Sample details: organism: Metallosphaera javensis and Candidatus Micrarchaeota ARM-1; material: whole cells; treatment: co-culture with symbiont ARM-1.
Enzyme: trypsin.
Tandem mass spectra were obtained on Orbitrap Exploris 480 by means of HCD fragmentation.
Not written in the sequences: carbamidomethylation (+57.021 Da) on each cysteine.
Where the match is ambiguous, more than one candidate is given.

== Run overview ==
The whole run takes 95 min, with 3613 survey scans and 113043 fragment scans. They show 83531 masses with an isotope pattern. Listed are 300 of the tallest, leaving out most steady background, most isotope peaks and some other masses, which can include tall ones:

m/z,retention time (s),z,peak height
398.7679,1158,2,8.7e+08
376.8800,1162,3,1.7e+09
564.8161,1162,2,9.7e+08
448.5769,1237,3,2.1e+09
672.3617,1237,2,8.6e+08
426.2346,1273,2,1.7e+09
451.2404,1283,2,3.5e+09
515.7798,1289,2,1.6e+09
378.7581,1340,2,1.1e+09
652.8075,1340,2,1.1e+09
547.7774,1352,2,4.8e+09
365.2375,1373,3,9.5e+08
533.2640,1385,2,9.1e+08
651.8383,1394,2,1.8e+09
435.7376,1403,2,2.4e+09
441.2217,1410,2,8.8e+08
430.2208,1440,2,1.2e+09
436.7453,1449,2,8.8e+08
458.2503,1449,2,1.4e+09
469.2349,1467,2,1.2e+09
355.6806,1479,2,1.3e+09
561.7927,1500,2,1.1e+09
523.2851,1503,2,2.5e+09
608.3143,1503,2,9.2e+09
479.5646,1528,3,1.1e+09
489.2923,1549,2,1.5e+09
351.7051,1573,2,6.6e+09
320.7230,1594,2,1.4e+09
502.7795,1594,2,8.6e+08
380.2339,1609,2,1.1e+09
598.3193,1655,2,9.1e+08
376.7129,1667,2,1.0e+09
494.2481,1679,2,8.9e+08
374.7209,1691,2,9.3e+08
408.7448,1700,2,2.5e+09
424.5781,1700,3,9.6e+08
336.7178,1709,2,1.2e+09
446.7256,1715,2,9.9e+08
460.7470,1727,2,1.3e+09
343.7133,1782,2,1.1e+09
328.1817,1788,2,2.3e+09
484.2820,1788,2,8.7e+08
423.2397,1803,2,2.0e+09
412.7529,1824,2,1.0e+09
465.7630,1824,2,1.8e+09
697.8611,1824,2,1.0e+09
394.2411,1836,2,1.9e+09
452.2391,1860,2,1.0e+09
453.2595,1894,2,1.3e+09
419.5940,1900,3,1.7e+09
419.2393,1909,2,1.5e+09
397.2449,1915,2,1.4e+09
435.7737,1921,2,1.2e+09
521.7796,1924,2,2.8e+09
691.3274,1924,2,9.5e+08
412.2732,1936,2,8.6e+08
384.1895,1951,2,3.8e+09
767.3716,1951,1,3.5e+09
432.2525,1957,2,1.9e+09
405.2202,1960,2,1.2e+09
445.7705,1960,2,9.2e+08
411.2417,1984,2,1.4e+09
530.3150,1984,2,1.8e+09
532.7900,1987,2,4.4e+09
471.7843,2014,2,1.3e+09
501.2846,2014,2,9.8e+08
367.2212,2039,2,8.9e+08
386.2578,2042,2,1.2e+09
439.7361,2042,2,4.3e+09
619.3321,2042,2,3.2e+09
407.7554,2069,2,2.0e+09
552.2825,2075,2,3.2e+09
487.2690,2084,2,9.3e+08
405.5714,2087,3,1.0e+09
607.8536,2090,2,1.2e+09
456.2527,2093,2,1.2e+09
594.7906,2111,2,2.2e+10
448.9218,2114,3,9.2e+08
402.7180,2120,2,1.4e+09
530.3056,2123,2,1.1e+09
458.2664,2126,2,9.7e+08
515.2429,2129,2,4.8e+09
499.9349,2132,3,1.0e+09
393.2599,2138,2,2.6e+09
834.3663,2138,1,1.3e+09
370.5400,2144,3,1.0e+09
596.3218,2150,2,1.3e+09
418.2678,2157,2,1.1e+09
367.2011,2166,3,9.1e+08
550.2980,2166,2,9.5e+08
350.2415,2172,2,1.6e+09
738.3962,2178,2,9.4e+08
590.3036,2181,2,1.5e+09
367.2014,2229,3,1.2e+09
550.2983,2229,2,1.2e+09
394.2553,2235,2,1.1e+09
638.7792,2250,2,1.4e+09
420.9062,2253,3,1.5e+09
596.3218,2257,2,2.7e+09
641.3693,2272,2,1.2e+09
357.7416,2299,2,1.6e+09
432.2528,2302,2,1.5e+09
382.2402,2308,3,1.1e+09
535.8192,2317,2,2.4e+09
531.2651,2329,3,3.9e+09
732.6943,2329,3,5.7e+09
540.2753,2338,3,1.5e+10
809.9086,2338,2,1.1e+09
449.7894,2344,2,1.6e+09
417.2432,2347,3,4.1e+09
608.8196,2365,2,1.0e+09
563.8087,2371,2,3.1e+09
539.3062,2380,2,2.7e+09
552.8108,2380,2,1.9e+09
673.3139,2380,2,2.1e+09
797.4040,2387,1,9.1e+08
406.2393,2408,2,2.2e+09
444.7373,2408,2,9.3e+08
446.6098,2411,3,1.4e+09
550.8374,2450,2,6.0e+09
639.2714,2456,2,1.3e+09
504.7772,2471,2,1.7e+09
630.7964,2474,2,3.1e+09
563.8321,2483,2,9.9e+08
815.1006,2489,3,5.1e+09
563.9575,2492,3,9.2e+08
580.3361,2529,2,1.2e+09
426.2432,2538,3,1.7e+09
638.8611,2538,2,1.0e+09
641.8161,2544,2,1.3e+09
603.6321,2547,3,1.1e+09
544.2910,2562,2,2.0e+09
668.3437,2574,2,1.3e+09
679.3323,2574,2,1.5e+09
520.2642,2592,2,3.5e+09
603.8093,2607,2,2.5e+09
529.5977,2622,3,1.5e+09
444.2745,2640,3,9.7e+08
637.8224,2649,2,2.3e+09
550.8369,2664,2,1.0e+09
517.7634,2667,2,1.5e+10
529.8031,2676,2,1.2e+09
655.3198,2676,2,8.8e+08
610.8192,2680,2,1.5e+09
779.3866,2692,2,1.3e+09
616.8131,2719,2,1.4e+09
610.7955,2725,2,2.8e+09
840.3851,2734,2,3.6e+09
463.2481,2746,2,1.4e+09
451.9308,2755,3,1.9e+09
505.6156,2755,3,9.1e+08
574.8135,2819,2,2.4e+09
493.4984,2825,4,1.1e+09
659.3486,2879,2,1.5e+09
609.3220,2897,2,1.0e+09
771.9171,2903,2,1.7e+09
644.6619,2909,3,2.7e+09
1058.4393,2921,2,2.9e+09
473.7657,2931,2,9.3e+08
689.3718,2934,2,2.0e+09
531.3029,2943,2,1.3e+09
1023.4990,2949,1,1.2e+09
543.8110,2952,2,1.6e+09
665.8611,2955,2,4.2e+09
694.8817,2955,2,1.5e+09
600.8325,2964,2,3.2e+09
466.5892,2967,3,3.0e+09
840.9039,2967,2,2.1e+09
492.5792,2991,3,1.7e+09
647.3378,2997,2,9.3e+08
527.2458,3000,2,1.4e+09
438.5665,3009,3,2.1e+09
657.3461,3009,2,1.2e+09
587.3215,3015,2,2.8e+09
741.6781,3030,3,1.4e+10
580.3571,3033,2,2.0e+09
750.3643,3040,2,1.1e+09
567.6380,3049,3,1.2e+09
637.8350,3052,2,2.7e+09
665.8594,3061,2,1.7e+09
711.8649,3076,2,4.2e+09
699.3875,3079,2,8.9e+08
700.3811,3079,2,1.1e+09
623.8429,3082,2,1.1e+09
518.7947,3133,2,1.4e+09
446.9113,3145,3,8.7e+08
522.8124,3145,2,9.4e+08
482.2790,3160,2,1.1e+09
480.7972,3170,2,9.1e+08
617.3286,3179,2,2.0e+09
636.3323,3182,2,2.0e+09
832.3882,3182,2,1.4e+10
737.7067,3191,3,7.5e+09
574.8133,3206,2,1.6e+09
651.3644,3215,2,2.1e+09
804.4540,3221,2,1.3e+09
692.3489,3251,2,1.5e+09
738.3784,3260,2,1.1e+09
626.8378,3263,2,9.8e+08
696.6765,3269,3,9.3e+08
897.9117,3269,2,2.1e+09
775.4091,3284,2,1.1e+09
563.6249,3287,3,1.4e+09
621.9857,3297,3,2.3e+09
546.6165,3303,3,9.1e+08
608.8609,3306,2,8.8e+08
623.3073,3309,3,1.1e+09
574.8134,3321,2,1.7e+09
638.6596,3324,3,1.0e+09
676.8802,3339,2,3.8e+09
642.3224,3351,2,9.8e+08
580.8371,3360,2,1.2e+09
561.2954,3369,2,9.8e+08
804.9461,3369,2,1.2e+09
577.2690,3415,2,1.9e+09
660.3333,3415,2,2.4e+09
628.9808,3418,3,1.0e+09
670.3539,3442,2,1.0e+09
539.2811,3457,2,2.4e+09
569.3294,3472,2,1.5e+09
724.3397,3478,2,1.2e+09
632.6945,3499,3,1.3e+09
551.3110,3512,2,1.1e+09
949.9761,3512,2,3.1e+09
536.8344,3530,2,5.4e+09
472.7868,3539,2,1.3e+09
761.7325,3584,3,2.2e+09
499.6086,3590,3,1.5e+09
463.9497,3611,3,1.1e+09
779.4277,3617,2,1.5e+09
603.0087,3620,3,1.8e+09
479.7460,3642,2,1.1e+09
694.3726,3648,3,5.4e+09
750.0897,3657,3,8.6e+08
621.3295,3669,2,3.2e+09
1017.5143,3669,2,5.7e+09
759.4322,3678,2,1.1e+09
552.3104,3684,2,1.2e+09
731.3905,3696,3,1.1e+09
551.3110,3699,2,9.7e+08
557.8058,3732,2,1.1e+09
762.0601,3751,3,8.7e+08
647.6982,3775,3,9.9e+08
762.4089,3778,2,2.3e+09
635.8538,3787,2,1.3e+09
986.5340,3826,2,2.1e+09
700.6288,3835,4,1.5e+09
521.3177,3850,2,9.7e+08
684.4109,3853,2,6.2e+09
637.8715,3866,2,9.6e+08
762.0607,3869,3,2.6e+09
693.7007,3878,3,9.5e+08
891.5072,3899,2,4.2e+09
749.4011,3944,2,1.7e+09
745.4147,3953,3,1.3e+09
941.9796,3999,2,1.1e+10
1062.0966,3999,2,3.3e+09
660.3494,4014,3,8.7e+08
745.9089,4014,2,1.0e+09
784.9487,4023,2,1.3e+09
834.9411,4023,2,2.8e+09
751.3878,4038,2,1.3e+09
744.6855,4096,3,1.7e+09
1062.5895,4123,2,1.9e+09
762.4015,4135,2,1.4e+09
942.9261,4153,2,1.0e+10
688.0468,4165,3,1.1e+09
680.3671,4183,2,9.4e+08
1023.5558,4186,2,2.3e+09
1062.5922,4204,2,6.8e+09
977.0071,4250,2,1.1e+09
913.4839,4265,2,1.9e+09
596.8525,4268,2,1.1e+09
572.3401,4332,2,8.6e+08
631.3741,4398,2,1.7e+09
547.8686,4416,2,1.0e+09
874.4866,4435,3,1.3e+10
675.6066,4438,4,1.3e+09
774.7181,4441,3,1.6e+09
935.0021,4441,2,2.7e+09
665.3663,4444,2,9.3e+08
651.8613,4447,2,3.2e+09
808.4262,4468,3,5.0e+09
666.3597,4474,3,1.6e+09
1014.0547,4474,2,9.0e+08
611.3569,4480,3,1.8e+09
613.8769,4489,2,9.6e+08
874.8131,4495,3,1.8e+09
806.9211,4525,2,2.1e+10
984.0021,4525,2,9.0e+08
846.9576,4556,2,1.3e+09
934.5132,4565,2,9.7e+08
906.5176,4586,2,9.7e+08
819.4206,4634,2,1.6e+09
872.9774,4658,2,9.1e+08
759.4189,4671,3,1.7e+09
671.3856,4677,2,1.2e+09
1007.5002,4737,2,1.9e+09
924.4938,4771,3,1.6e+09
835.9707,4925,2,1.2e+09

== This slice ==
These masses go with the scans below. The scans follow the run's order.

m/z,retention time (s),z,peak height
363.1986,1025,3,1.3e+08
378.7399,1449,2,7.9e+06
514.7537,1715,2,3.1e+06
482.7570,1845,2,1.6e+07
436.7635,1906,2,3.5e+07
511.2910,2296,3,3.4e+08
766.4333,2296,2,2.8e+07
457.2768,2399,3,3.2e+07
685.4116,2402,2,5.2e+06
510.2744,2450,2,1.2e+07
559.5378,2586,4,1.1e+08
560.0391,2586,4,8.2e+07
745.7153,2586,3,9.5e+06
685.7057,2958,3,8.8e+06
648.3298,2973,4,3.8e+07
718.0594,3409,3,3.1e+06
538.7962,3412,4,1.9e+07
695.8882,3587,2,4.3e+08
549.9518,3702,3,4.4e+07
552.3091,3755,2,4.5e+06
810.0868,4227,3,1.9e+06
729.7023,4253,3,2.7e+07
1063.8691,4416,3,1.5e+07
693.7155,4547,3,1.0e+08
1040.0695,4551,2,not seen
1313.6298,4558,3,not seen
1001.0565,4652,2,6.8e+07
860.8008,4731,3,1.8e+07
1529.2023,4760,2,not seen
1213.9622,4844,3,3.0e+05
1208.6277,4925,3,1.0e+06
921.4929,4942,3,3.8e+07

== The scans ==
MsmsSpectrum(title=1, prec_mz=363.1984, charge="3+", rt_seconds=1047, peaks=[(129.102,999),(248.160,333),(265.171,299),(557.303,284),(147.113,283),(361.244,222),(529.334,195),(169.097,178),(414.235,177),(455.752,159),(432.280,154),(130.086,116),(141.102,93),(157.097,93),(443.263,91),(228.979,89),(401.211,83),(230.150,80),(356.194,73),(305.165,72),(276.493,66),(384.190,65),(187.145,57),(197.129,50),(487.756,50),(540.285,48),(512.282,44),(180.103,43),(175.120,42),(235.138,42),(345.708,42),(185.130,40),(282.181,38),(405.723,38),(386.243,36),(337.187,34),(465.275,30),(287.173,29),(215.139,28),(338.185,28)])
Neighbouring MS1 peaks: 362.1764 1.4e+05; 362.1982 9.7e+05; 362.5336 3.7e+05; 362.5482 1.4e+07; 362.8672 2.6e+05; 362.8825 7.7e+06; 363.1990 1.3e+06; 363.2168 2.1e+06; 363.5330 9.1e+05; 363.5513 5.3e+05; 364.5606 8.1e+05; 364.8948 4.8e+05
Suggested sequence: unknown

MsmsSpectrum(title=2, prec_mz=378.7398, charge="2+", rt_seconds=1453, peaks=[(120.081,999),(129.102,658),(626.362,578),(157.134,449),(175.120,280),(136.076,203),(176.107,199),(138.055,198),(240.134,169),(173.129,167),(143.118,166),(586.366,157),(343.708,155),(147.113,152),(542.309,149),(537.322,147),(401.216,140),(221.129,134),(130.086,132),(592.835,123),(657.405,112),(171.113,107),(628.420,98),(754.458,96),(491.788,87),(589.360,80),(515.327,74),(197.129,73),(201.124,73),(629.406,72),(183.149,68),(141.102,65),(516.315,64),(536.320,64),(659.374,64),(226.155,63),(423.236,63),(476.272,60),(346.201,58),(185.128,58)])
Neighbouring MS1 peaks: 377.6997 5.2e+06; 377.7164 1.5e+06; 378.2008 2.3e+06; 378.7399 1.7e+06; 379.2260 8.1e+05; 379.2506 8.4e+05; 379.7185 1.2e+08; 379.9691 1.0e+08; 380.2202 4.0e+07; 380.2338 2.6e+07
Suggested sequence: none found

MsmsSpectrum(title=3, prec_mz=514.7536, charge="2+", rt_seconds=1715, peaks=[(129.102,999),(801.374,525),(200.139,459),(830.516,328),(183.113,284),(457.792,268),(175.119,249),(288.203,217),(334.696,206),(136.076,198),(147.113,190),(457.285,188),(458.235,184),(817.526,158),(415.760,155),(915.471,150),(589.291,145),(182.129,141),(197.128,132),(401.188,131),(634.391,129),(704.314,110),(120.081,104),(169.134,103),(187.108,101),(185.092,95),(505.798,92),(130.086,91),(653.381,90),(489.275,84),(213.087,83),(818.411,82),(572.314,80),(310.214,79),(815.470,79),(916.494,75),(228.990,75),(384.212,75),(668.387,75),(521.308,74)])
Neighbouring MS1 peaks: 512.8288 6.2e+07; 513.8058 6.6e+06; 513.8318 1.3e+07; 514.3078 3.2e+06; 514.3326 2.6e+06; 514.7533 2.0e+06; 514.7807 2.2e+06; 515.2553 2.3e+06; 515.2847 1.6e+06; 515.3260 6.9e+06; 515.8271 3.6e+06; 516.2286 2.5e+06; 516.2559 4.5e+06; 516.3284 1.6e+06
Suggested sequence: QVPDADDLR (almost certain, 99%)
Fragment ions: 175.12 y1, 200.14 a2, 288.20 y2, 401.19 y7++, 589.29 y5, 704.31 y6, 801.37 y7

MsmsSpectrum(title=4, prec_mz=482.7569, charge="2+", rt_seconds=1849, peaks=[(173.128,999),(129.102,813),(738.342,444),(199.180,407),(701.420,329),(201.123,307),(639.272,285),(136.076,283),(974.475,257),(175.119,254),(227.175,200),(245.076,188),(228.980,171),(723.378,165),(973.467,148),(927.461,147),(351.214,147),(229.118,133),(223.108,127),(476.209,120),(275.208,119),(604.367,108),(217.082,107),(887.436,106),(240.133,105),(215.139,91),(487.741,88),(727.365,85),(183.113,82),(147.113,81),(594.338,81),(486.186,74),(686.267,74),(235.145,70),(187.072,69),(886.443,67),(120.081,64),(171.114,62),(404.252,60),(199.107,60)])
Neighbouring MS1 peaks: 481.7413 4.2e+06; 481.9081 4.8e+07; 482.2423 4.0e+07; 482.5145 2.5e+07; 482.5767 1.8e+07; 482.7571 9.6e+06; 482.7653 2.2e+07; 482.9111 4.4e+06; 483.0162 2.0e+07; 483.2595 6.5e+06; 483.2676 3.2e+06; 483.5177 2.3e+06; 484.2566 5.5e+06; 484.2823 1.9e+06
Suggested sequence: LIVYGEDR (almost certain, 98%)
Fragment ions: 136.08 imm(Y), 175.12 y1, 199.18 a2, 227.18 b2, 476.21 y4, 639.27 y5, 738.34 y6

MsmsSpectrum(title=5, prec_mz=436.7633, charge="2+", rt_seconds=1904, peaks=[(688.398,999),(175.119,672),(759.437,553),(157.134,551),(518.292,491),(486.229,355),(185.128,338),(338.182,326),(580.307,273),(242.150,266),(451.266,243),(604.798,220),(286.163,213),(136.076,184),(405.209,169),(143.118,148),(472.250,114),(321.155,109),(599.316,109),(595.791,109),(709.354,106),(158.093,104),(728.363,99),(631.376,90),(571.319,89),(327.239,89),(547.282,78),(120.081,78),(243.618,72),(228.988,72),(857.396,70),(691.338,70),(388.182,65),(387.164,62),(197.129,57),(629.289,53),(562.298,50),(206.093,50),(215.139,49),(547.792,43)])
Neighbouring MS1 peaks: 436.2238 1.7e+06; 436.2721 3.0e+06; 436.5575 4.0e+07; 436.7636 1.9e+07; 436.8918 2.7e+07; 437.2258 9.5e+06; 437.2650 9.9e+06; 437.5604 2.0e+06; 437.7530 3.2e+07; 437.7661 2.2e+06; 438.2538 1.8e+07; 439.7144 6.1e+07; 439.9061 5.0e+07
Suggested sequence: LAGIITER (almost certain, 99%)
Fragment ions: 157.13 a2, 158.09 y1-NH3, 175.12 y1, 185.13 b2, 197.13 internal-IT-H2O, 215.14 internal-IT, 242.15 b3, 388.18 y3-NH3, 405.21 y3, 518.29 y4, 631.38 y5, 688.40 y6, 759.44 y7

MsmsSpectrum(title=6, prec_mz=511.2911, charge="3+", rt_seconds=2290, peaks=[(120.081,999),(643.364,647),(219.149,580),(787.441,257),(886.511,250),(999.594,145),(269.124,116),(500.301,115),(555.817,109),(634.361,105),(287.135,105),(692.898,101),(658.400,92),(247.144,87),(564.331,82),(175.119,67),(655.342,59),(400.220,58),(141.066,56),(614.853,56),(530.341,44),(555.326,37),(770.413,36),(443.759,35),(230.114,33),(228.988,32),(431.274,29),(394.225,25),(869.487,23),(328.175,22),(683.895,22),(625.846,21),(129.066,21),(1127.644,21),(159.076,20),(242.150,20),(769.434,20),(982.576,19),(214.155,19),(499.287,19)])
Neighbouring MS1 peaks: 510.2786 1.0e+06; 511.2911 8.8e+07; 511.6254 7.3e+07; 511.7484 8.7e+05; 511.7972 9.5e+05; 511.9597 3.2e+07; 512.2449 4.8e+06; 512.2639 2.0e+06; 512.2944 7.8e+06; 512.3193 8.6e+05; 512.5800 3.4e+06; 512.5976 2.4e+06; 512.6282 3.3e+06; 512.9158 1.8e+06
Suggested sequence: FVGTQLVEQVNK[Methyl]R (highly likely, 90%)
Fragment ions: 120.08 imm(F), 141.07 internal-GT-H2O, 159.08 internal-GT, 175.12 y1, 214.16 internal-QL-CO, 219.15 a2, 230.11 internal-TQ, 242.15 internal-QL, 247.14 b2, 269.12 internal-GTQ-H2O, 287.14 internal-GTQ, 394.23 y6++, 400.22 internal-GTQL, 431.27 y3, 443.76 y7++, 500.30 y8++, 530.34 y4, 555.33 y9-H2O++, 555.82 y9-NH3++, 564.33 y9++, 614.85 y10++, 634.36 y11-H2O++, 643.36 y11++, 658.40 y5, 683.90 y12-H2O++, 692.90 y12++, 769.43 y6-H2O, 770.41 y6-NH3, 787.44 y6, 869.49 y7-NH3, 886.51 y7, 982.58 y8-NH3, 999.59 y8, 1127.64 y9

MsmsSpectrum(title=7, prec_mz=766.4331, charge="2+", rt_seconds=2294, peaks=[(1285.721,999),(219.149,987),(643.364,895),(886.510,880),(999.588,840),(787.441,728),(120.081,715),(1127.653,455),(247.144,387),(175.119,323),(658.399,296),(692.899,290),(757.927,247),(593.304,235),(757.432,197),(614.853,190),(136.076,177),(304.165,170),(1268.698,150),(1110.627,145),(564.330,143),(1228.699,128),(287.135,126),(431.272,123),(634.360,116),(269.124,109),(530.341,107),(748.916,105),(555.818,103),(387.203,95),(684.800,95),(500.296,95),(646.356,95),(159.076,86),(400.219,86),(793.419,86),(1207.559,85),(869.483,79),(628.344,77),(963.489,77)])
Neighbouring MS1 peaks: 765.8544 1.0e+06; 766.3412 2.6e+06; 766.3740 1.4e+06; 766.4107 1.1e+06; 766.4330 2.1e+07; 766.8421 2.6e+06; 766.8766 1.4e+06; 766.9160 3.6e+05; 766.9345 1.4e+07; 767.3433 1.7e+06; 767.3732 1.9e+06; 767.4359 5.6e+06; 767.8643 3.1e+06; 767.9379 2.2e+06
Same neutral mass as scan 6, in a different charge state and at about the same time. Recurring here: scan 6's y7, y8, y8++, y9, y9++, y10++, y11++ and y12++.
Suggested sequence: FVGTQLVEQVNK[Methyl]R (highly likely, 90%)
Fragment ions: 120.08 imm(F), 159.08 internal-GT, 175.12 y1, 219.15 a2, 247.14 b2, 269.12 internal-GTQ-H2O, 287.14 internal-GTQ, 304.17 b3, 387.20 b4-H2O, 400.22 internal-GTQL, 431.27 y3, 500.30 y8++, 530.34 y4, 555.82 y9-NH3++, 564.33 y9++, 614.85 y10++, 628.34 b6-H2O, 634.36 y11-H2O++, 643.36 y11++, 646.36 b6, 658.40 y5, 692.90 y12++, 757.43 p-H2O++, 757.93 p-H2O++ isotope, 787.44 y6, 869.48 y7-NH3, 886.51 y7, 999.59 y8, 1110.63 y9-NH3, 1127.65 y9, 1228.70 y10, 1268.70 y11-NH3, 1285.72 y11

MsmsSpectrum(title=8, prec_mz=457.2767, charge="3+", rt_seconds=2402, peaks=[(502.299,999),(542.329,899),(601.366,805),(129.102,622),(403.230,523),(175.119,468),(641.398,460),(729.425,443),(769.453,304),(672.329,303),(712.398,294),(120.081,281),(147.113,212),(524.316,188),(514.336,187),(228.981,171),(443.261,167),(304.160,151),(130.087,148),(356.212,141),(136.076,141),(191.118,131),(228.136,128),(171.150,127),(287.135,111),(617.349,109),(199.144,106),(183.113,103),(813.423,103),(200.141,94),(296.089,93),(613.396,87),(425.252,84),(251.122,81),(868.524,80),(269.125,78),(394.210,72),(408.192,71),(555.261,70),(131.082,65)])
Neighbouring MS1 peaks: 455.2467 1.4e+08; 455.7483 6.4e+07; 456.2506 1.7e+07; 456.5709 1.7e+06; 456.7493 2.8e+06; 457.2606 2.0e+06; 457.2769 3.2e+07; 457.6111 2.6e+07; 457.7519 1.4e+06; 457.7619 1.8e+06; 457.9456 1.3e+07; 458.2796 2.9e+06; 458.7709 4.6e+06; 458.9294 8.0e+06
Suggested sequence: KGGLSVVQVVVER (almost certain, 99%)
Fragment ions: 171.15 internal-VV-CO, 175.12 y1, 199.14 internal-VV, 200.14 internal-VQ-CO, 228.14 internal-VQ, 287.14 y2-NH3, 304.16 y2, 356.21 y6-H2O++, 403.23 y3, 425.25 b5-H2O, 443.26 b5, 502.30 y4, 514.34 a6, 524.32 b6-H2O, 542.33 b6, 601.37 y5, 641.40 b7, 712.40 y6-NH3, 729.43 y6, 769.45 b8, 868.52 b9

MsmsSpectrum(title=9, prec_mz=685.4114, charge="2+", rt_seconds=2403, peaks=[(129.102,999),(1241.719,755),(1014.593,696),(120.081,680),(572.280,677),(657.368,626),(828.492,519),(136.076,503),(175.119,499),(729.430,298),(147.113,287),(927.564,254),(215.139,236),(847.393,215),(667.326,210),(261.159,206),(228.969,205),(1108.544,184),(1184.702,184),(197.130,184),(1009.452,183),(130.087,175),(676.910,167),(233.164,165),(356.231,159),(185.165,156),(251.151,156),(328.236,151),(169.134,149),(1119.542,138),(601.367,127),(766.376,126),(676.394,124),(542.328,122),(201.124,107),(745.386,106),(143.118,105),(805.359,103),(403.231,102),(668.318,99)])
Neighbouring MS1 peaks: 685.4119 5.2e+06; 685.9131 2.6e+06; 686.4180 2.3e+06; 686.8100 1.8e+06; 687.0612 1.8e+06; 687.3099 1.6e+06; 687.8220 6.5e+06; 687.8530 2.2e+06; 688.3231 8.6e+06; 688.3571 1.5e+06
Same neutral mass as scan 8, in a different charge state and at about the same time. Recurring here: that scan's b6, y1, y3, y5 and y6.
Suggested sequence: KGGLSVVQVVVER (almost certain, 99%)
Fragment ions: 175.12 y1, 328.24 a4, 356.23 b4, 403.23 y3, 542.33 b6, 601.37 y5, 729.43 y6, 828.49 y7, 927.56 y8, 1014.59 y9, 1184.70 y11, 1241.72 y12

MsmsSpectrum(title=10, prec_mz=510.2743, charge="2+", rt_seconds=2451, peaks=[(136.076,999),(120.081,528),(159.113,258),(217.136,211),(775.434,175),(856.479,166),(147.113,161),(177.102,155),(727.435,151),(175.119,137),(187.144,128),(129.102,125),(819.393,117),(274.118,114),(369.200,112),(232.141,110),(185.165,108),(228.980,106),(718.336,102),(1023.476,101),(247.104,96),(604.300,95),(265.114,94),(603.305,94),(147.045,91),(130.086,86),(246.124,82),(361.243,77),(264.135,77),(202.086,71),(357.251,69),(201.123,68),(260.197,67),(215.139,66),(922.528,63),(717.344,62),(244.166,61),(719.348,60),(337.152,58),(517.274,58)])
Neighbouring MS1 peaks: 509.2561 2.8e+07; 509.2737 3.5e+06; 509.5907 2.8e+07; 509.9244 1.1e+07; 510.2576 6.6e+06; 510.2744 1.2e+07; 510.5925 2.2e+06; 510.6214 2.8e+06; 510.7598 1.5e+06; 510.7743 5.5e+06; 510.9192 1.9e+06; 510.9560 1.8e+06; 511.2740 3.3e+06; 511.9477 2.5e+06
Suggested sequence: no peptide assigned

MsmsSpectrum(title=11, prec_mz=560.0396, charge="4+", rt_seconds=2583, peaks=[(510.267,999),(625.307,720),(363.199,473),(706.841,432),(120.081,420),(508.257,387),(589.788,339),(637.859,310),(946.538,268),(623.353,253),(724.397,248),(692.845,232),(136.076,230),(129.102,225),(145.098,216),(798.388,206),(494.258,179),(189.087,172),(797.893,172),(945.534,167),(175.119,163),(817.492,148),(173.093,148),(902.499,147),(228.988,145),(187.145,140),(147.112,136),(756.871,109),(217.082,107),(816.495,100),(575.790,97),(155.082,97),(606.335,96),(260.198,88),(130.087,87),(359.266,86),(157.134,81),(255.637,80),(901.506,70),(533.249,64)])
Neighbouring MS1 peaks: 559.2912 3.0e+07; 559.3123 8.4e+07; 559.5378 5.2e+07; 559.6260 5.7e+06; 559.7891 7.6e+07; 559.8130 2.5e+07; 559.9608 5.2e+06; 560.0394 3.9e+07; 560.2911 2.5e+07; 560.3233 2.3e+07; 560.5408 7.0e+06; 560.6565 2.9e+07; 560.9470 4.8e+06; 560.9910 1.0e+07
Suggested sequence: ALAHNVGGTGHYAYVTLFSTR with an M+2 precursor (almost certain, 99%)
Fragment ions: 120.08 imm(F), 136.08 imm(Y), 157.13 a2, 175.12 y1, 189.09 internal-ST, 255.64 y4++, 363.20 y3, 508.26 b11++, 510.27 y4, 589.79 b12++, 606.34 b6, 623.35 y5, 625.31 b13++, 706.84 b14++, 724.40 y6, 797.89 b16-H2O++, 798.39 b16-NH3++

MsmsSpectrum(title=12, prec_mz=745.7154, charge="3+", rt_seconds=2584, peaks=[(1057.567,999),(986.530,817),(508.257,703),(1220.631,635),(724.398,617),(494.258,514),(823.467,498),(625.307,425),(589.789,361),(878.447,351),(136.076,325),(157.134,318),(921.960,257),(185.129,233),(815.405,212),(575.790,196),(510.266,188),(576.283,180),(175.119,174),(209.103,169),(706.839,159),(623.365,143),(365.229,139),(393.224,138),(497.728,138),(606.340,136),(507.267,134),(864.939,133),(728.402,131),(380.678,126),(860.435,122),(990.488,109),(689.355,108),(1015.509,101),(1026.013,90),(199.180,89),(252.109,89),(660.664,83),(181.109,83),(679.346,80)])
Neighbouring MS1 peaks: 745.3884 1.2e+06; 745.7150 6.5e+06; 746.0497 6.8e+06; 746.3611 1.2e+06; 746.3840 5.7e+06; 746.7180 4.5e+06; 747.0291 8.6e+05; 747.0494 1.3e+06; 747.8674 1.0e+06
Suggested sequence: ALAHNVGGTGHYAYVTLFSTR (almost certain, 99%)
Fragment ions: 136.08 imm(Y), 157.13 a2, 175.12 y1, 181.11 internal-AH-CO, 185.13 b2, 209.10 internal-AH, 252.11 internal-HN, 365.23 a4, 393.22 b4, 507.27 b5, 508.26 b11++, 510.27 y4, 589.79 b12++, 606.34 b6, 625.31 b13++, 660.66 y18+++, 679.35 y11++, 706.84 b14++, 724.40 y6, 815.41 y15++, 823.47 y7, 860.44 b10-H2O, 864.94 y16++, 878.45 b10, 921.96 y17++, 986.53 y8, 990.49 y18++, 1015.51 b11, 1026.01 y19++, 1057.57 y9, 1220.63 y10

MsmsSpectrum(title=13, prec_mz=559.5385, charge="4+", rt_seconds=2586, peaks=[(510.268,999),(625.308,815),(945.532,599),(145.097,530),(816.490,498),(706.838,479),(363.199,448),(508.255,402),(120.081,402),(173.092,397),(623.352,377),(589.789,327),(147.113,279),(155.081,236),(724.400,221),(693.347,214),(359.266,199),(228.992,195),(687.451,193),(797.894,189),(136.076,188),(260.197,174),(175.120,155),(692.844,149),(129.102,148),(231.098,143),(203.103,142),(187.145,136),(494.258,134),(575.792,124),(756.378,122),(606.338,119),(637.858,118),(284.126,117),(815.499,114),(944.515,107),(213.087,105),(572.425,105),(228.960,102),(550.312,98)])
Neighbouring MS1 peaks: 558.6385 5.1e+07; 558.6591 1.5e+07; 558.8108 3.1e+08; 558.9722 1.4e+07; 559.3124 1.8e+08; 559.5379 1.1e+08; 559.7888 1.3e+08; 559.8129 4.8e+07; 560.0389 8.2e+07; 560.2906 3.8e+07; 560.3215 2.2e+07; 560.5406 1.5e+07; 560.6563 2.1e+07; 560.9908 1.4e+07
Same neutral mass as scan 12, in a different charge state and at about the same time. Recurring here: scan 12's b6, b11++, b12++, b13++, b14++, y1, y4 and y6.
Suggested sequence: ALAHNVGGTGHYAYVTLFSTR (almost certain, 99%)
Fragment ions: 120.08 imm(F), 136.08 imm(Y), 175.12 y1, 363.20 y3, 508.26 b11++, 510.27 y4, 589.79 b12++, 606.34 b6, 623.35 y5, 625.31 b13++, 706.84 b14++, 724.40 y6, 756.38 b15++, 797.89 b16-H2O++

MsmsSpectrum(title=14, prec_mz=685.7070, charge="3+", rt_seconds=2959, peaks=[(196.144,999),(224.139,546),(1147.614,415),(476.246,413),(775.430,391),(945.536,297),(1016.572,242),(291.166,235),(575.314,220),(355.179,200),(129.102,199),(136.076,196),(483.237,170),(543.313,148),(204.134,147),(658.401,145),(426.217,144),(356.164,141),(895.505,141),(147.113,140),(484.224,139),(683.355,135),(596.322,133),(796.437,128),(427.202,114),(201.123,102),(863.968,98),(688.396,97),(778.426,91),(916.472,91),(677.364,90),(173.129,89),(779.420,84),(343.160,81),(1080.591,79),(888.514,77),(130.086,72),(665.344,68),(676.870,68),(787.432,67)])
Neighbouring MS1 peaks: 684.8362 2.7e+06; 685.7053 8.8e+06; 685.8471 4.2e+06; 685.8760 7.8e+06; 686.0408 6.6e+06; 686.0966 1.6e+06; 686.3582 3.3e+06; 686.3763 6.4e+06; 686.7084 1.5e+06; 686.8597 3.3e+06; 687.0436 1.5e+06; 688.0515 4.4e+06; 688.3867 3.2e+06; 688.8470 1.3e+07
Suggested sequence: VTQGIWRPSPGAVYPALDK (about even, 60%); alternatively none of these (about even, 40%)
Fragment ions: 129.10 y1-H2O, 130.09 y1-NH3, 136.08 imm(Y), 147.11 y1, 173.13 a2, 201.12 b2, 543.31 y5, 676.87 y13-H2O++, 677.36 y13-NH3++, 787.43 y7-H2O, 796.44 b15-H2O++, 863.97 y16++, 916.47 y9-NH3

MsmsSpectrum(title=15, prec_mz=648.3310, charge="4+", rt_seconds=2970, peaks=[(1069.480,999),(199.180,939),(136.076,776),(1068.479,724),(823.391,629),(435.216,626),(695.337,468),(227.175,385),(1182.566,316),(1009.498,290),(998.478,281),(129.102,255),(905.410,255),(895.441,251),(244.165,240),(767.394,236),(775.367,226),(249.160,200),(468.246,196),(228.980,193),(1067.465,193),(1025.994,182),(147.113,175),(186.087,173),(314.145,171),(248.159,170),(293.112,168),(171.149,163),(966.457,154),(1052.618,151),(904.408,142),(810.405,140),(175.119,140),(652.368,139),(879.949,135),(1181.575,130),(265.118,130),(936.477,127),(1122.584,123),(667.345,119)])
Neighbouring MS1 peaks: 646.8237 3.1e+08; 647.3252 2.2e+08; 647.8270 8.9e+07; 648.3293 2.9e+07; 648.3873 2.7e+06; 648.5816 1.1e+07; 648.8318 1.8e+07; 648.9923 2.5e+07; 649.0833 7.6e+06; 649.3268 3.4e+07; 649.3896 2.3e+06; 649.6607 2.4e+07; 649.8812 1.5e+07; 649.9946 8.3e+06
Suggested sequence: IGQQIYELYKDQITTDYEKNK (highly likely, 90%)
Fragment ions: 129.10 y1-H2O, 136.08 imm(Y), 147.11 y1, 667.35 b11-H2O++, 879.95 y14++, 998.48 y8, 1025.99 y16++

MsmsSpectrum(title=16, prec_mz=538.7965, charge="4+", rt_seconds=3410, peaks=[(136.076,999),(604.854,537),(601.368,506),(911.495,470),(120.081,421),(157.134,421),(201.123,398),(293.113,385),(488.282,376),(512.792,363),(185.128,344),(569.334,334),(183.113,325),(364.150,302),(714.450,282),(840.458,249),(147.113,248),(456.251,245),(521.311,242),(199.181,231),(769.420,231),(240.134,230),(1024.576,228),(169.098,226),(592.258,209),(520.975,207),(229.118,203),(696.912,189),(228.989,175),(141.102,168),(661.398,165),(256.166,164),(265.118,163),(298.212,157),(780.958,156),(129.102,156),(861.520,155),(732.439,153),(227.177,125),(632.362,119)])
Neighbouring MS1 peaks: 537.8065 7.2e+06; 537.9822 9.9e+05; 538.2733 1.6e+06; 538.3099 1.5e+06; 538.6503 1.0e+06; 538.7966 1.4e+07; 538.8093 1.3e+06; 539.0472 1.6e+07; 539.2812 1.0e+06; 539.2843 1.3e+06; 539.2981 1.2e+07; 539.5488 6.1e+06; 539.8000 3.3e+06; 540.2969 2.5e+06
Suggested sequence: EVYEAPAALALIAAHKDLEK (almost certain, 99%)
Fragment ions: 129.10 y1-H2O, 136.08 imm(Y), 141.10 internal-AP-CO, 147.11 y1, 157.13 internal-AL-CO, 169.10 internal-AP, 185.13 internal-AL, 199.18 internal-LI-CO, 201.12 a2, 227.18 internal-LI, 229.12 b2, 240.13 internal-APA, 256.17 internal-AAL, 265.12 internal-YE-CO, 293.11 internal-YE, 298.21 internal-LAL, 364.15 internal-YEA, 456.25 y8++, 512.79 y9++, 520.98 y15+++, 521.31 y15+++ isotope, 569.33 y10++, 592.26 b5, 604.85 y11++, 632.36 y5, 661.40 y12++, 696.91 y13++, 732.44 y14++, 769.42 y6, 780.96 y15++, 840.46 y7, 911.50 y8, 1024.58 y9

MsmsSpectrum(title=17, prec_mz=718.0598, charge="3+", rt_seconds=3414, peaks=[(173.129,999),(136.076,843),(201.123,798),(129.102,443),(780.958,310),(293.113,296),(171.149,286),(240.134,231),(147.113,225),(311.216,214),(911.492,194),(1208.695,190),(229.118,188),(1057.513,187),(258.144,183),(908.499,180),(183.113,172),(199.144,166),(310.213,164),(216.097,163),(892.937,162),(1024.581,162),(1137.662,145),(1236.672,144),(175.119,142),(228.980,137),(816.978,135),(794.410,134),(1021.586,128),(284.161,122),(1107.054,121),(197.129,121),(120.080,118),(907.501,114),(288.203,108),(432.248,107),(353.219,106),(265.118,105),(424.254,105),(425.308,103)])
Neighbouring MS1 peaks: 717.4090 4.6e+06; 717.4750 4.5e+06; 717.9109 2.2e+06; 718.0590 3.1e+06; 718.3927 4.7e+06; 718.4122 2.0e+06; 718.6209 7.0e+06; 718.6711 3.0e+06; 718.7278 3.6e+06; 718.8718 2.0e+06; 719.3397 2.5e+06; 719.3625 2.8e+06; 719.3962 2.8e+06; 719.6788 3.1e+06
The same neutral mass as scan 16, in a different charge state and at about the same time. Shared peaks include that scan's b2, y1, y8, y9 and y15++.
Suggested sequence: EVYEAPAALALIAAHKDLEK (highly likely, 90%)
Fragment ions: 129.10 y1-H2O, 136.08 imm(Y), 147.11 y1, 201.12 a2, 229.12 b2, 240.13 internal-APA, 258.14 y2-H2O, 353.22 internal-PAAL, 424.25 internal-PAALA, 780.96 y15++, 911.49 y8, 1024.58 y9, 1137.66 y10, 1208.70 y11

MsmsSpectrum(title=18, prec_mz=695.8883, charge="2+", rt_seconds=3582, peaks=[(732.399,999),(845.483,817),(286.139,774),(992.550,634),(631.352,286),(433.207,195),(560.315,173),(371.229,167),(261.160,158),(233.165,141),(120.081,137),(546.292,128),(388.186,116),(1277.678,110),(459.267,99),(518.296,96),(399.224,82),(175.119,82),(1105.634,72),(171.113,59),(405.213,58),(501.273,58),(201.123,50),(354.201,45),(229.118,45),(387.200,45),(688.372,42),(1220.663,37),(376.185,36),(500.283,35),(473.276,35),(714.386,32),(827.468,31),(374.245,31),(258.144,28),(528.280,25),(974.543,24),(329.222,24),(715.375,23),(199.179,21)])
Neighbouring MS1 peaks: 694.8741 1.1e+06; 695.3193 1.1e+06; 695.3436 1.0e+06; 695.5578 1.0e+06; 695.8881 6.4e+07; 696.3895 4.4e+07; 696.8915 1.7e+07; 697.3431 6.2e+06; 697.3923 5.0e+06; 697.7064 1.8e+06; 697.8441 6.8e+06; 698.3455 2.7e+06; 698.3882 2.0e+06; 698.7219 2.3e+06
Suggested sequence: IGDLFITATGNIR (almost certain, 99%)
Fragment ions: 120.08 imm(F), 171.11 b2, 175.12 y1, 201.12 internal-DL-CO, 229.12 internal-DL, 233.17 internal-LF-CO, 258.14 a3, 261.16 internal-LF, 286.14 b3, 371.23 a4, 374.25 internal-LFI, 376.19 internal-DLF, 399.22 b4, 433.21 internal-GDLF, 459.27 y4, 518.30 a5, 528.28 b5-H2O, 546.29 b5, 560.32 y5, 631.35 y6, 714.39 y7-H2O, 715.38 y7-NH3, 732.40 y7, 827.47 y8-H2O, 845.48 y8, 974.54 y9-H2O, 992.55 y9, 1105.63 y10, 1220.66 y11, 1277.68 y12

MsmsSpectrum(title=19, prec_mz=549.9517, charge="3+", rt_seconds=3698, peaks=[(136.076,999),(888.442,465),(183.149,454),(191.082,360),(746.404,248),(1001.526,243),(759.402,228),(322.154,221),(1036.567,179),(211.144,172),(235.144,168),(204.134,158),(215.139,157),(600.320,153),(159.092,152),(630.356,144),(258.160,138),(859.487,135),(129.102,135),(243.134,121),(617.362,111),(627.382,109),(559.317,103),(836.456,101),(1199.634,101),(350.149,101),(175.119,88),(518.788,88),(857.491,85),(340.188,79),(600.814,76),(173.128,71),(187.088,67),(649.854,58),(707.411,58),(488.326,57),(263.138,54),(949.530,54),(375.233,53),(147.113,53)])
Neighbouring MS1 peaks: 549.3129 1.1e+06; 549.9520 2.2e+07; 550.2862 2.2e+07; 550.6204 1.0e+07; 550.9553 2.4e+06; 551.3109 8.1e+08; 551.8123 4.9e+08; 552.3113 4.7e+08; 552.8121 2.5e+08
Suggested sequence: unidentified

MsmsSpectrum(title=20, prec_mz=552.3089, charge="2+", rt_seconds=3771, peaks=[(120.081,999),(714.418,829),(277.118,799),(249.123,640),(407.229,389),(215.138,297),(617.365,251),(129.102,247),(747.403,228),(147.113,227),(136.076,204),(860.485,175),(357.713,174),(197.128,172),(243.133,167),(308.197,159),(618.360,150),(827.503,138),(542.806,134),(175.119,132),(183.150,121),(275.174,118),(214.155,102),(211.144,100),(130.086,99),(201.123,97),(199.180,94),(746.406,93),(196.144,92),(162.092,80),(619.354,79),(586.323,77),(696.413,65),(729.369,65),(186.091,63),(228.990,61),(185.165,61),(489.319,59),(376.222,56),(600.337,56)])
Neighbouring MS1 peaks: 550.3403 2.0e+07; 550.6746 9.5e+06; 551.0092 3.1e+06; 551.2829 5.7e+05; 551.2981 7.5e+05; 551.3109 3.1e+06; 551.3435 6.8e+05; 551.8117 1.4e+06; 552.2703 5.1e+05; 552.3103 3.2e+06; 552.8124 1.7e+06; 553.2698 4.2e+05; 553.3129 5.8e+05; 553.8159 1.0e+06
Suggested sequence: FELPPLPYK (almost certain, 99%)
Fragment ions: 120.08 imm(F), 129.10 y1-H2O, 130.09 y1-NH3, 136.08 imm(Y), 147.11 y1, 183.15 internal-LP-CO, 211.14 internal-LP, 215.14 internal-EL-CO, 243.13 internal-EL, 249.12 a2, 277.12 b2, 308.20 internal-LPP, 357.71 y6++, 407.23 y3, 600.34 y5-NH3, 617.37 y5, 714.42 y6, 827.50 y7

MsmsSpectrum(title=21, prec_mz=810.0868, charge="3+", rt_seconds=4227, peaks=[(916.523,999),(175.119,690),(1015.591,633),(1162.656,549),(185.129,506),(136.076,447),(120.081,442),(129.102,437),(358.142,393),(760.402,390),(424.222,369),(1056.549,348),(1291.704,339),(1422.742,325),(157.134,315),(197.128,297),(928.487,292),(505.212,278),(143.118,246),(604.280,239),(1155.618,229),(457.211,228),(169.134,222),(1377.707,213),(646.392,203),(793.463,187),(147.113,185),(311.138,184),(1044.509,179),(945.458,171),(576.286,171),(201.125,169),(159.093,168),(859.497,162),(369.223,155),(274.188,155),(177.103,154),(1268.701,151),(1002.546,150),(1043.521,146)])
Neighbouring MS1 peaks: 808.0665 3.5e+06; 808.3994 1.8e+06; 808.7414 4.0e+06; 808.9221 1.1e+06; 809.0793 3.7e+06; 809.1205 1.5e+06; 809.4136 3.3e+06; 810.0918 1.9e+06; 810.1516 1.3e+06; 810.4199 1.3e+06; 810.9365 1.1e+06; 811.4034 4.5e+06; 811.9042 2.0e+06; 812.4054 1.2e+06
Suggested sequence: IAIAGLGN[Deamidated]CASMLVQGIEYYRK (more likely than not, 70%); alternatively IAIAGLGNCASMLVQGIEYYRK with an M+1 precursor (less likely, 15%)
Deamidation and a 13C precursor both add about 1 Da.
Fragment ions for the first candidate: 129.10 y1-H2O, 136.08 imm(Y), 147.11 y1, 157.13 a2, 185.13 b2, 928.49 y7, 945.46 y16++, 1056.55 y8, 1155.62 y9, 1268.70 y10

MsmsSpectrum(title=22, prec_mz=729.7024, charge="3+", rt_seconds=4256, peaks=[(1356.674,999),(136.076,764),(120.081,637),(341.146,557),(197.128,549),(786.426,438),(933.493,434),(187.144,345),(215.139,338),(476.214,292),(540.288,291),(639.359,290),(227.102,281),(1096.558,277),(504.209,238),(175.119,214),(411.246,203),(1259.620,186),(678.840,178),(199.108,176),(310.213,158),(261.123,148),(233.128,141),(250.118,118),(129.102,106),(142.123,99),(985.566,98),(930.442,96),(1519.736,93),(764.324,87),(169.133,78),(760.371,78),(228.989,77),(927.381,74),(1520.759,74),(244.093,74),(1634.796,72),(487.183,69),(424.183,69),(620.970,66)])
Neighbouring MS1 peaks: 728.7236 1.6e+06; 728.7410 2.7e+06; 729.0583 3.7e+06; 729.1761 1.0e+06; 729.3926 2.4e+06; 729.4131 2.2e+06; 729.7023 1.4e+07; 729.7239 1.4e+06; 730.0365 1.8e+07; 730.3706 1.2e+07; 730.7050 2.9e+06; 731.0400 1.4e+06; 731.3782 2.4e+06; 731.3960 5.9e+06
Suggested sequence: LTLPENYPYYFFVEHVR (almost certain, 99%)
Fragment ions: 120.08 imm(F), 136.08 imm(Y), 175.12 y1, 187.14 a2, 197.13 b2-H2O, 199.11 internal-PE-CO, 215.14 b2, 227.10 internal-PE, 233.13 internal-YP-CO, 244.09 internal-EN, 261.12 internal-YP, 310.21 b3-H2O, 341.15 internal-PEN, 411.25 y3, 424.18 internal-YPY, 504.21 internal-PENY, 540.29 y4, 639.36 y5, 678.84 y10++, 760.37 y11++, 764.32 internal-PENYPY, 786.43 y6, 930.44 y14++, 933.49 y7, 1096.56 y8, 1259.62 y9, 1356.67 y10, 1519.74 y11

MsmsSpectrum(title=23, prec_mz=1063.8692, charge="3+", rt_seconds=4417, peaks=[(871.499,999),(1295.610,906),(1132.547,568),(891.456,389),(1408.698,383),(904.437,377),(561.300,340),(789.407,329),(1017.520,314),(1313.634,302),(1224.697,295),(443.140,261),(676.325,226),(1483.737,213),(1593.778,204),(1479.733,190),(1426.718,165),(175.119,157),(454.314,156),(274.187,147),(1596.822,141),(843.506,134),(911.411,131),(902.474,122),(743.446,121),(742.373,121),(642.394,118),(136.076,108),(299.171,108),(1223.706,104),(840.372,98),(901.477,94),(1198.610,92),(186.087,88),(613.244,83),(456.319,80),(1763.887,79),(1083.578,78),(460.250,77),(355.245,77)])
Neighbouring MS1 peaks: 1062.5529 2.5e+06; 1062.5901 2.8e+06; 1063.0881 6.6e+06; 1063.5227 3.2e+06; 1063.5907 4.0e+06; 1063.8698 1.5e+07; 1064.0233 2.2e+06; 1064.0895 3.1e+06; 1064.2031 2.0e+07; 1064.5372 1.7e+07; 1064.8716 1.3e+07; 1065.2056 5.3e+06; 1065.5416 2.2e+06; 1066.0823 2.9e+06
Suggested sequence: unknown

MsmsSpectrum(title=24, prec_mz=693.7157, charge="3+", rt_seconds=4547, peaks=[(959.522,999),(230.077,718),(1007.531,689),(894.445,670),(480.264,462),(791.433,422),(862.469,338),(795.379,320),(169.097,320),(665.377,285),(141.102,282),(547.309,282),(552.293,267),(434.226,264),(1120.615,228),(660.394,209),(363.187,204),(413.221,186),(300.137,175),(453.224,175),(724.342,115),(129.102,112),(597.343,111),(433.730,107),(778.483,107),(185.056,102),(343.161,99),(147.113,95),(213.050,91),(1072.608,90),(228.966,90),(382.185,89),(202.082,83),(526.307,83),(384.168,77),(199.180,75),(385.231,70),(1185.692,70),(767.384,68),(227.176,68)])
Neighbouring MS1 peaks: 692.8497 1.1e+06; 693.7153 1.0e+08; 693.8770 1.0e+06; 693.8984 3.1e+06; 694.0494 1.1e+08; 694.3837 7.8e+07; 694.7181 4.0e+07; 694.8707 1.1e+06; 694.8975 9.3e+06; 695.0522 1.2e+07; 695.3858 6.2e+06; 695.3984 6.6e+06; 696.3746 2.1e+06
Suggested sequence: DNIPFHAVILPAMLLASEK (almost certain, 99%)
Fragment ions: 129.10 y1-H2O, 141.10 internal-PA-CO, 147.11 y1, 169.10 internal-PA, 199.18 internal-IL-CO, 202.08 a2, 213.05 b2-NH3, 227.18 internal-IL, 230.08 b2, 300.14 internal-PAM, 343.16 b3, 363.19 y3, 382.19 internal-PFH, 413.22 internal-LPAM, 434.23 y4, 453.22 internal-PFHA, 480.26 y9++, 526.31 internal-PAMLL, 547.31 y5, 552.29 b10-NH3++, 597.34 internal-PAMLLA, 660.39 y6, 665.38 internal-PFHAVI, 724.34 b6, 767.38 a7, 791.43 y7, 795.38 b7, 862.47 y8, 894.45 b8, 959.52 y9, 1007.53 b9, 1072.61 y10, 1120.62 b10, 1185.69 y11

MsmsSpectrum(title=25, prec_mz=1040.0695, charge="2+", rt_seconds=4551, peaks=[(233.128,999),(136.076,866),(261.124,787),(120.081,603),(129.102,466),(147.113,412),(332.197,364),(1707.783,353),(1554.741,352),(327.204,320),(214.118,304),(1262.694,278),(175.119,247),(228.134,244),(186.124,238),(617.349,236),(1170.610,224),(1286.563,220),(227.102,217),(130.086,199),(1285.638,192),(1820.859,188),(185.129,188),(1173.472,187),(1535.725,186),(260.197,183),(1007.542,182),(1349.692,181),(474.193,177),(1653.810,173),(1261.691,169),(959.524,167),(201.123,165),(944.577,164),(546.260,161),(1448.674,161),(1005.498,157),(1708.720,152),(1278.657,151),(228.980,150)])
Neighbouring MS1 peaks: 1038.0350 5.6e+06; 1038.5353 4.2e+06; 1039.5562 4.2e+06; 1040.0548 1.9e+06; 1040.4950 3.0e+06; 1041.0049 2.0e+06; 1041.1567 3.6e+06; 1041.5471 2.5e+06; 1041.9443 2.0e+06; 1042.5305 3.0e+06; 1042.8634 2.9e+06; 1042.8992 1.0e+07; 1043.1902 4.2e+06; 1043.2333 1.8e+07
The same neutral mass as scan 24, at another charge and at about the same time. The peaks in common include scan 24's b9, y1 and y9.
Suggested sequence: DNIPFHAVILPAMLLASEK (about even, 60%); alternatively KVTVIMPSHGRHLDGIYR (less likely, 15%); alternatively none of these (less likely, 25%)
More than one sequence is compatible with the scan.
Fragment ions for the first candidate: 120.08 imm(F), 129.10 y1-H2O, 130.09 y1-NH3, 147.11 y1, 959.52 y9, 1007.54 b9

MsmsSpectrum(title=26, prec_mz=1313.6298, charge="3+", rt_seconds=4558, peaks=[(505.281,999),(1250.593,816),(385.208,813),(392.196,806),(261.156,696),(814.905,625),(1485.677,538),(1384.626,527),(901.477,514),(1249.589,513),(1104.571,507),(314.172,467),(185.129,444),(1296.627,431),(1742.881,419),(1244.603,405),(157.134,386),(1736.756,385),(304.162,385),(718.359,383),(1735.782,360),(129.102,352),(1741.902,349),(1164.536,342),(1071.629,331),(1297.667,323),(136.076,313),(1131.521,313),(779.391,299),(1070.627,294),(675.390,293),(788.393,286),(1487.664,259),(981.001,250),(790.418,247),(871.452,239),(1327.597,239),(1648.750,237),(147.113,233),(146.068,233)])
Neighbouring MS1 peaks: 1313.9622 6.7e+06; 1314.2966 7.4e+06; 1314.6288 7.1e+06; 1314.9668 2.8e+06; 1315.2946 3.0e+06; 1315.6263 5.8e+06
Suggested sequence: ALEAIGYTERPAGNNAIFALMSYTGYNMEDAVIMNK (almost certain, 99%)
Fragment ions: 129.10 y1-H2O, 136.08 imm(Y), 147.11 y1, 157.13 a2, 185.13 b2, 261.16 y2, 314.17 b3, 385.21 b4, 392.20 y3, 505.28 y4, 675.39 y6, 779.39 b15++, 790.42 y7, 814.91 b16++, 871.45 b17++, 1104.57 b10, 1164.54 y10, 1327.60 y11, 1384.63 y12, 1485.68 y13, 1648.75 y14, 1735.78 y15, 1741.90 b17

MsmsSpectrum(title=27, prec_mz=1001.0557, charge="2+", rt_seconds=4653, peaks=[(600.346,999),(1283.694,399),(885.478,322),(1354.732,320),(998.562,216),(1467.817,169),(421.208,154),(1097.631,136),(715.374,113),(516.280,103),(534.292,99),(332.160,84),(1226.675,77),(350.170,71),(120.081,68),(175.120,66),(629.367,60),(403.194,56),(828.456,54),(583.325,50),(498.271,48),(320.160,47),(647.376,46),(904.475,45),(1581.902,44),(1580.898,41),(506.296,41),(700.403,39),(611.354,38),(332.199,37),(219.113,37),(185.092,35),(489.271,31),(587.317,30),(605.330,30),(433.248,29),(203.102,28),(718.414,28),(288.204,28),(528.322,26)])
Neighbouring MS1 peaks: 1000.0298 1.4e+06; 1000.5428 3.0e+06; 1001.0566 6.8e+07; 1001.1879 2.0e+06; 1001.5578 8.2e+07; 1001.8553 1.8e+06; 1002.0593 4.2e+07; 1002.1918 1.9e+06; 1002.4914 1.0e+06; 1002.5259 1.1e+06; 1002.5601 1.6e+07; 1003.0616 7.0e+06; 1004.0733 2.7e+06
Suggested sequence: TTFALLAGEVLGIDPNEIK (highly likely, 90%)
Fragment ions: 120.08 imm(F), 185.09 b2-H2O, 203.10 b2, 219.11 internal-FA, 332.16 b3-H2O, 332.20 internal-FAL, 350.17 b3, 403.19 b4-H2O, 421.21 b4, 433.25 internal-TFAL, 516.28 b5-H2O, 534.29 b5, 583.33 y5-NH3, 600.35 y5, 605.33 y11-NH3++, 629.37 b6-H2O, 647.38 b6, 700.40 b7-H2O, 715.37 y6, 718.41 b7, 828.46 y7, 885.48 y8, 904.48 b9, 998.56 y9, 1097.63 y10, 1226.68 y11, 1283.69 y12, 1354.73 y13, 1467.82 y14, 1580.90 y15, 1581.90 y15 isotope

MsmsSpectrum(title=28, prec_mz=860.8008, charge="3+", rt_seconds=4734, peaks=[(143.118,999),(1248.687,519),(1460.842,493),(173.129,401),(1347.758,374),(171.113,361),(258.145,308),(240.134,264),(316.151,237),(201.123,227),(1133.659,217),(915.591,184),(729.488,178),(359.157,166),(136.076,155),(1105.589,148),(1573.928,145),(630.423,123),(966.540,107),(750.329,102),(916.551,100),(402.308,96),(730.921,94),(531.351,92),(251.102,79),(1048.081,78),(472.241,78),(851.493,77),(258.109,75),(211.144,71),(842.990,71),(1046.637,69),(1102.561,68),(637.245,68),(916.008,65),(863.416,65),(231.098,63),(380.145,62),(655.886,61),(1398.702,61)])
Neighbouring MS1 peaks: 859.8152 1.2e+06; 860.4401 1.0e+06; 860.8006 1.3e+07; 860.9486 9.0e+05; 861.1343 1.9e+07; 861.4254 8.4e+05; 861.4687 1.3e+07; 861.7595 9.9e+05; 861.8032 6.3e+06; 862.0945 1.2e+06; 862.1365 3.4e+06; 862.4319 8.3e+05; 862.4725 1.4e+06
Suggested sequence: unidentified

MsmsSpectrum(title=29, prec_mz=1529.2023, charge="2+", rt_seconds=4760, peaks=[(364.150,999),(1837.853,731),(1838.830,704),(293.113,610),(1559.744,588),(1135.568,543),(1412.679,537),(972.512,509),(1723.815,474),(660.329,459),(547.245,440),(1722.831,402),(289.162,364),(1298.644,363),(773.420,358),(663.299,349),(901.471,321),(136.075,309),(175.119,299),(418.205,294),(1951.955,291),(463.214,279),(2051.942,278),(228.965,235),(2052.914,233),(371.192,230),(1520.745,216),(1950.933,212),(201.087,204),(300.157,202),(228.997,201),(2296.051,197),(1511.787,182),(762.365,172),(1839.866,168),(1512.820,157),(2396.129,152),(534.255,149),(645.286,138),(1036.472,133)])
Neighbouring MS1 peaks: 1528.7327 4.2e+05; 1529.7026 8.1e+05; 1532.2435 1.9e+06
Suggested sequence: YEAVAEVDETIDYFNYYAQLLEENR (almost certain, 99%)
Fragment ions: 136.08 imm(Y), 175.12 y1, 201.09 internal-EA, 289.16 y2, 293.11 b2, 300.16 internal-EAV, 364.15 b3, 371.19 internal-EAVA, 418.21 y3, 463.21 b4, 534.26 b5, 547.25 y4, 645.29 b6-H2O, 660.33 y5, 663.30 b6, 762.37 b7, 773.42 y6, 901.47 y7, 972.51 y8, 1135.57 y9, 1298.64 y10, 1412.68 y11, 1559.74 y12, 1722.83 y13, 1837.85 y14, 1950.93 y15, 2051.94 y16, 2296.05 y18

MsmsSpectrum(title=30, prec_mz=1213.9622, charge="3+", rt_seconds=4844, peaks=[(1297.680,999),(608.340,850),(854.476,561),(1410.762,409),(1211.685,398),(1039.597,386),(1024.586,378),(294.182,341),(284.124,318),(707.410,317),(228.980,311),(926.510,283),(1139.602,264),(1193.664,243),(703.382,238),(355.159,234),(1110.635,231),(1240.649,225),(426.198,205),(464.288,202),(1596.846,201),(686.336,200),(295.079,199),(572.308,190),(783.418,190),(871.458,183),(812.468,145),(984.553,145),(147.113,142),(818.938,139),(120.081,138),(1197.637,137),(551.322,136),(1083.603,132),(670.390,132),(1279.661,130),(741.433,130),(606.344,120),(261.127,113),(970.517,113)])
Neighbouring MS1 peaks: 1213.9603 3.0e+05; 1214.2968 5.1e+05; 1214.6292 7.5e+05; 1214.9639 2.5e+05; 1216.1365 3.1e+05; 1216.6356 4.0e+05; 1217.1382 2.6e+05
Suggested sequence: LPVVNFAAGGIATPADAALM[Oxidation]M[Oxidation]WLGTDGIFVGSGIFK (almost certain, 99%)
Fragment ions: 120.08 imm(F), 147.11 y1, 261.13 internal-LM[Oxidation], 284.12 internal-PAD, 294.18 y2, 295.08 internal-M[Oxidation]M[Oxidation], 355.16 internal-PADA, 426.20 internal-PADAA, 464.29 y4, 551.32 y5, 608.34 y6, 670.39 b6, 707.41 y7, 741.43 b7, 812.47 b8, 854.48 y8, 926.51 b10, 1024.59 y10, 1039.60 b11, 1110.64 b12, 1139.60 y11, 1193.66 b13-H2O, 1211.69 b13, 1240.65 y12, 1279.66 y13-H2O, 1297.68 y13, 1410.76 y14, 1596.85 y15

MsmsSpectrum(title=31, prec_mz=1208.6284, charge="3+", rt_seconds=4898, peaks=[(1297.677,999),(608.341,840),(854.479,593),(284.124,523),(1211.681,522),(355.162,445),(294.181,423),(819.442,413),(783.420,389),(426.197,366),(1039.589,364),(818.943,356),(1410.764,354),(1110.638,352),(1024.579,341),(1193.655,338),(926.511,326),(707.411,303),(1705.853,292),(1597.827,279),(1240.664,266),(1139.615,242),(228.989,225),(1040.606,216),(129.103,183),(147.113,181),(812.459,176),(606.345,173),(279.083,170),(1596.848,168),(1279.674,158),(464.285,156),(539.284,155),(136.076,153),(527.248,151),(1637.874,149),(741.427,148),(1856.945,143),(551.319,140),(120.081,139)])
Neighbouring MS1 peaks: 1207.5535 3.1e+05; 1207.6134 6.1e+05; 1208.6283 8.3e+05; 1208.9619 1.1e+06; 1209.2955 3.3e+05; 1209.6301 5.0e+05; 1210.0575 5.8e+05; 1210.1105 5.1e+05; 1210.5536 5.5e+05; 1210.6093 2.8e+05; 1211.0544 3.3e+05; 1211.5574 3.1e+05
Compared with scan 30, the neutral mass is about 16.00 Da lighter. Recurring here: that scan's y7, y8, y10, y11, y12, y13, y14 and y15.
Suggested sequence: LPVVNFAAGGIATPADAALMM[Oxidation]WLGTDGIFVGSGIFK (about even, 55%); alternatively LPVVNFAAGGIATPADAALM[Oxidation]MWLGTDGIFVGSGIFK (about even, 40%)
Too few site-determining ions to place the modification firmly.
Fragment ions for the first candidate: 120.08 imm(F), 129.10 y1-H2O, 147.11 y1, 279.08 internal-MM[Oxidation], 284.12 internal-PAD, 294.18 y2, 355.16 internal-PADA, 426.20 internal-PADAA, 464.29 y4, 539.28 internal-PADAAL, 551.32 y5, 608.34 y6, 707.41 y7, 741.43 b7, 812.46 b8, 854.48 y8, 926.51 b10, 1024.58 y10, 1039.59 b11, 1110.64 b12, 1139.62 y11, 1193.66 b13-H2O, 1211.68 b13, 1240.66 y12, 1279.67 y13-H2O, 1297.68 y13, 1410.76 y14, 1596.85 y15

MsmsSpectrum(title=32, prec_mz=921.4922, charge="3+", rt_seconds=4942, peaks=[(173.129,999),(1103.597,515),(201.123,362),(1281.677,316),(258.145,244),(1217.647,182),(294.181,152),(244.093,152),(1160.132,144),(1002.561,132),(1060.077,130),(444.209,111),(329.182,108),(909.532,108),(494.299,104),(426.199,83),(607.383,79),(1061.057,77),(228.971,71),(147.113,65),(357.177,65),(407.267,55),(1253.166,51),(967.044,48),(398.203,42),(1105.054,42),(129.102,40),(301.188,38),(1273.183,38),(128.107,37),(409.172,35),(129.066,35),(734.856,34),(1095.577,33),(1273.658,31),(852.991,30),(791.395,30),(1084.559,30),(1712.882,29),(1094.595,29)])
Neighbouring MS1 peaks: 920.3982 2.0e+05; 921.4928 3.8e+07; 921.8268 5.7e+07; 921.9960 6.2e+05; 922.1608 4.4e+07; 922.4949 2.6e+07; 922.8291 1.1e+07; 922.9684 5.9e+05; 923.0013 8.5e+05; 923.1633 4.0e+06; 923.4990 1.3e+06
Suggested sequence: SIGADISDADINSIRDLANTILSLFK (almost certain, 99%)
Fragment ions: 129.07 internal-GA, 129.10 y1-H2O, 147.11 y1, 173.13 a2, 201.12 b2, 244.09 internal-GAD, 258.15 b3, 294.18 y2, 301.19 a4, 329.18 b4, 357.18 internal-IGAD, 407.27 y3, 426.20 b5-H2O, 444.21 b5, 494.30 y4, 607.38 y5, 852.99 y15++, 909.53 y16++, 967.04 y17++, 1002.56 y18++, 1060.08 y19++, 1094.60 y20-H2O++, 1103.60 y20++, 1160.13 y21++, 1217.65 y22++, 1253.17 y23++, 1281.68 y24++

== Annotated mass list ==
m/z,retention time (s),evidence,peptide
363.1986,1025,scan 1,unknown
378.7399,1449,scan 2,unknown
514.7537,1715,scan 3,QVPDADDLR
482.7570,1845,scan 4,LIVYGEDR
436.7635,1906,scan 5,LAGIITER
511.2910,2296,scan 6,FVGTQLVEQVNK[Methyl]R
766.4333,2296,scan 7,FVGTQLVEQVNK[Methyl]R
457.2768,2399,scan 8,KGGLSVVQVVVER
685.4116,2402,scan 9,KGGLSVVQVVVER
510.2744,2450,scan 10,unknown
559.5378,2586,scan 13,ALAHNVGGTGHYAYVTLFSTR
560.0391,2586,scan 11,ALAHNVGGTGHYAYVTLFSTR with an M+2 precursor
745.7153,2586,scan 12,ALAHNVGGTGHYAYVTLFSTR
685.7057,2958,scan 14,VTQGIWRPSPGAVYPALDK (uncertain)
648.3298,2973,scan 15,IGQQIYELYKDQITTDYEKNK
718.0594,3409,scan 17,EVYEAPAALALIAAHKDLEK
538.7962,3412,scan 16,EVYEAPAALALIAAHKDLEK
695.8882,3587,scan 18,IGDLFITATGNIR
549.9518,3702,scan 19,unknown
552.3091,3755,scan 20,FELPPLPYK
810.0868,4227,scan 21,IAIAGLGN[Deamidated]CASMLVQGIEYYRK (uncertain)
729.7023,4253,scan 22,LTLPENYPYYFFVEHVR
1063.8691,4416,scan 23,unknown
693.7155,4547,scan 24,DNIPFHAVILPAMLLASEK
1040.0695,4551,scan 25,DNIPFHAVILPAMLLASEK (uncertain)
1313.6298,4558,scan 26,ALEAIGYTERPAGNNAIFALMSYTGYNMEDAVIMNK
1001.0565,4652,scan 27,TTFALLAGEVLGIDPNEIK
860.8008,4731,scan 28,unknown
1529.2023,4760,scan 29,YEAVAEVDETIDYFNYYAQLLEENR
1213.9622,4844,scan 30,LPVVNFAAGGIATPADAALM[Oxidation]M[Oxidation]WLGTDGIFVGSGIFK
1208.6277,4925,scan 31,LPVVNFAAGGIATPADAALMM[Oxidation]WLGTDGIFVGSGIFK (site uncertain)
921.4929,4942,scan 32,SIGADISDADINSIRDLANTILSLFK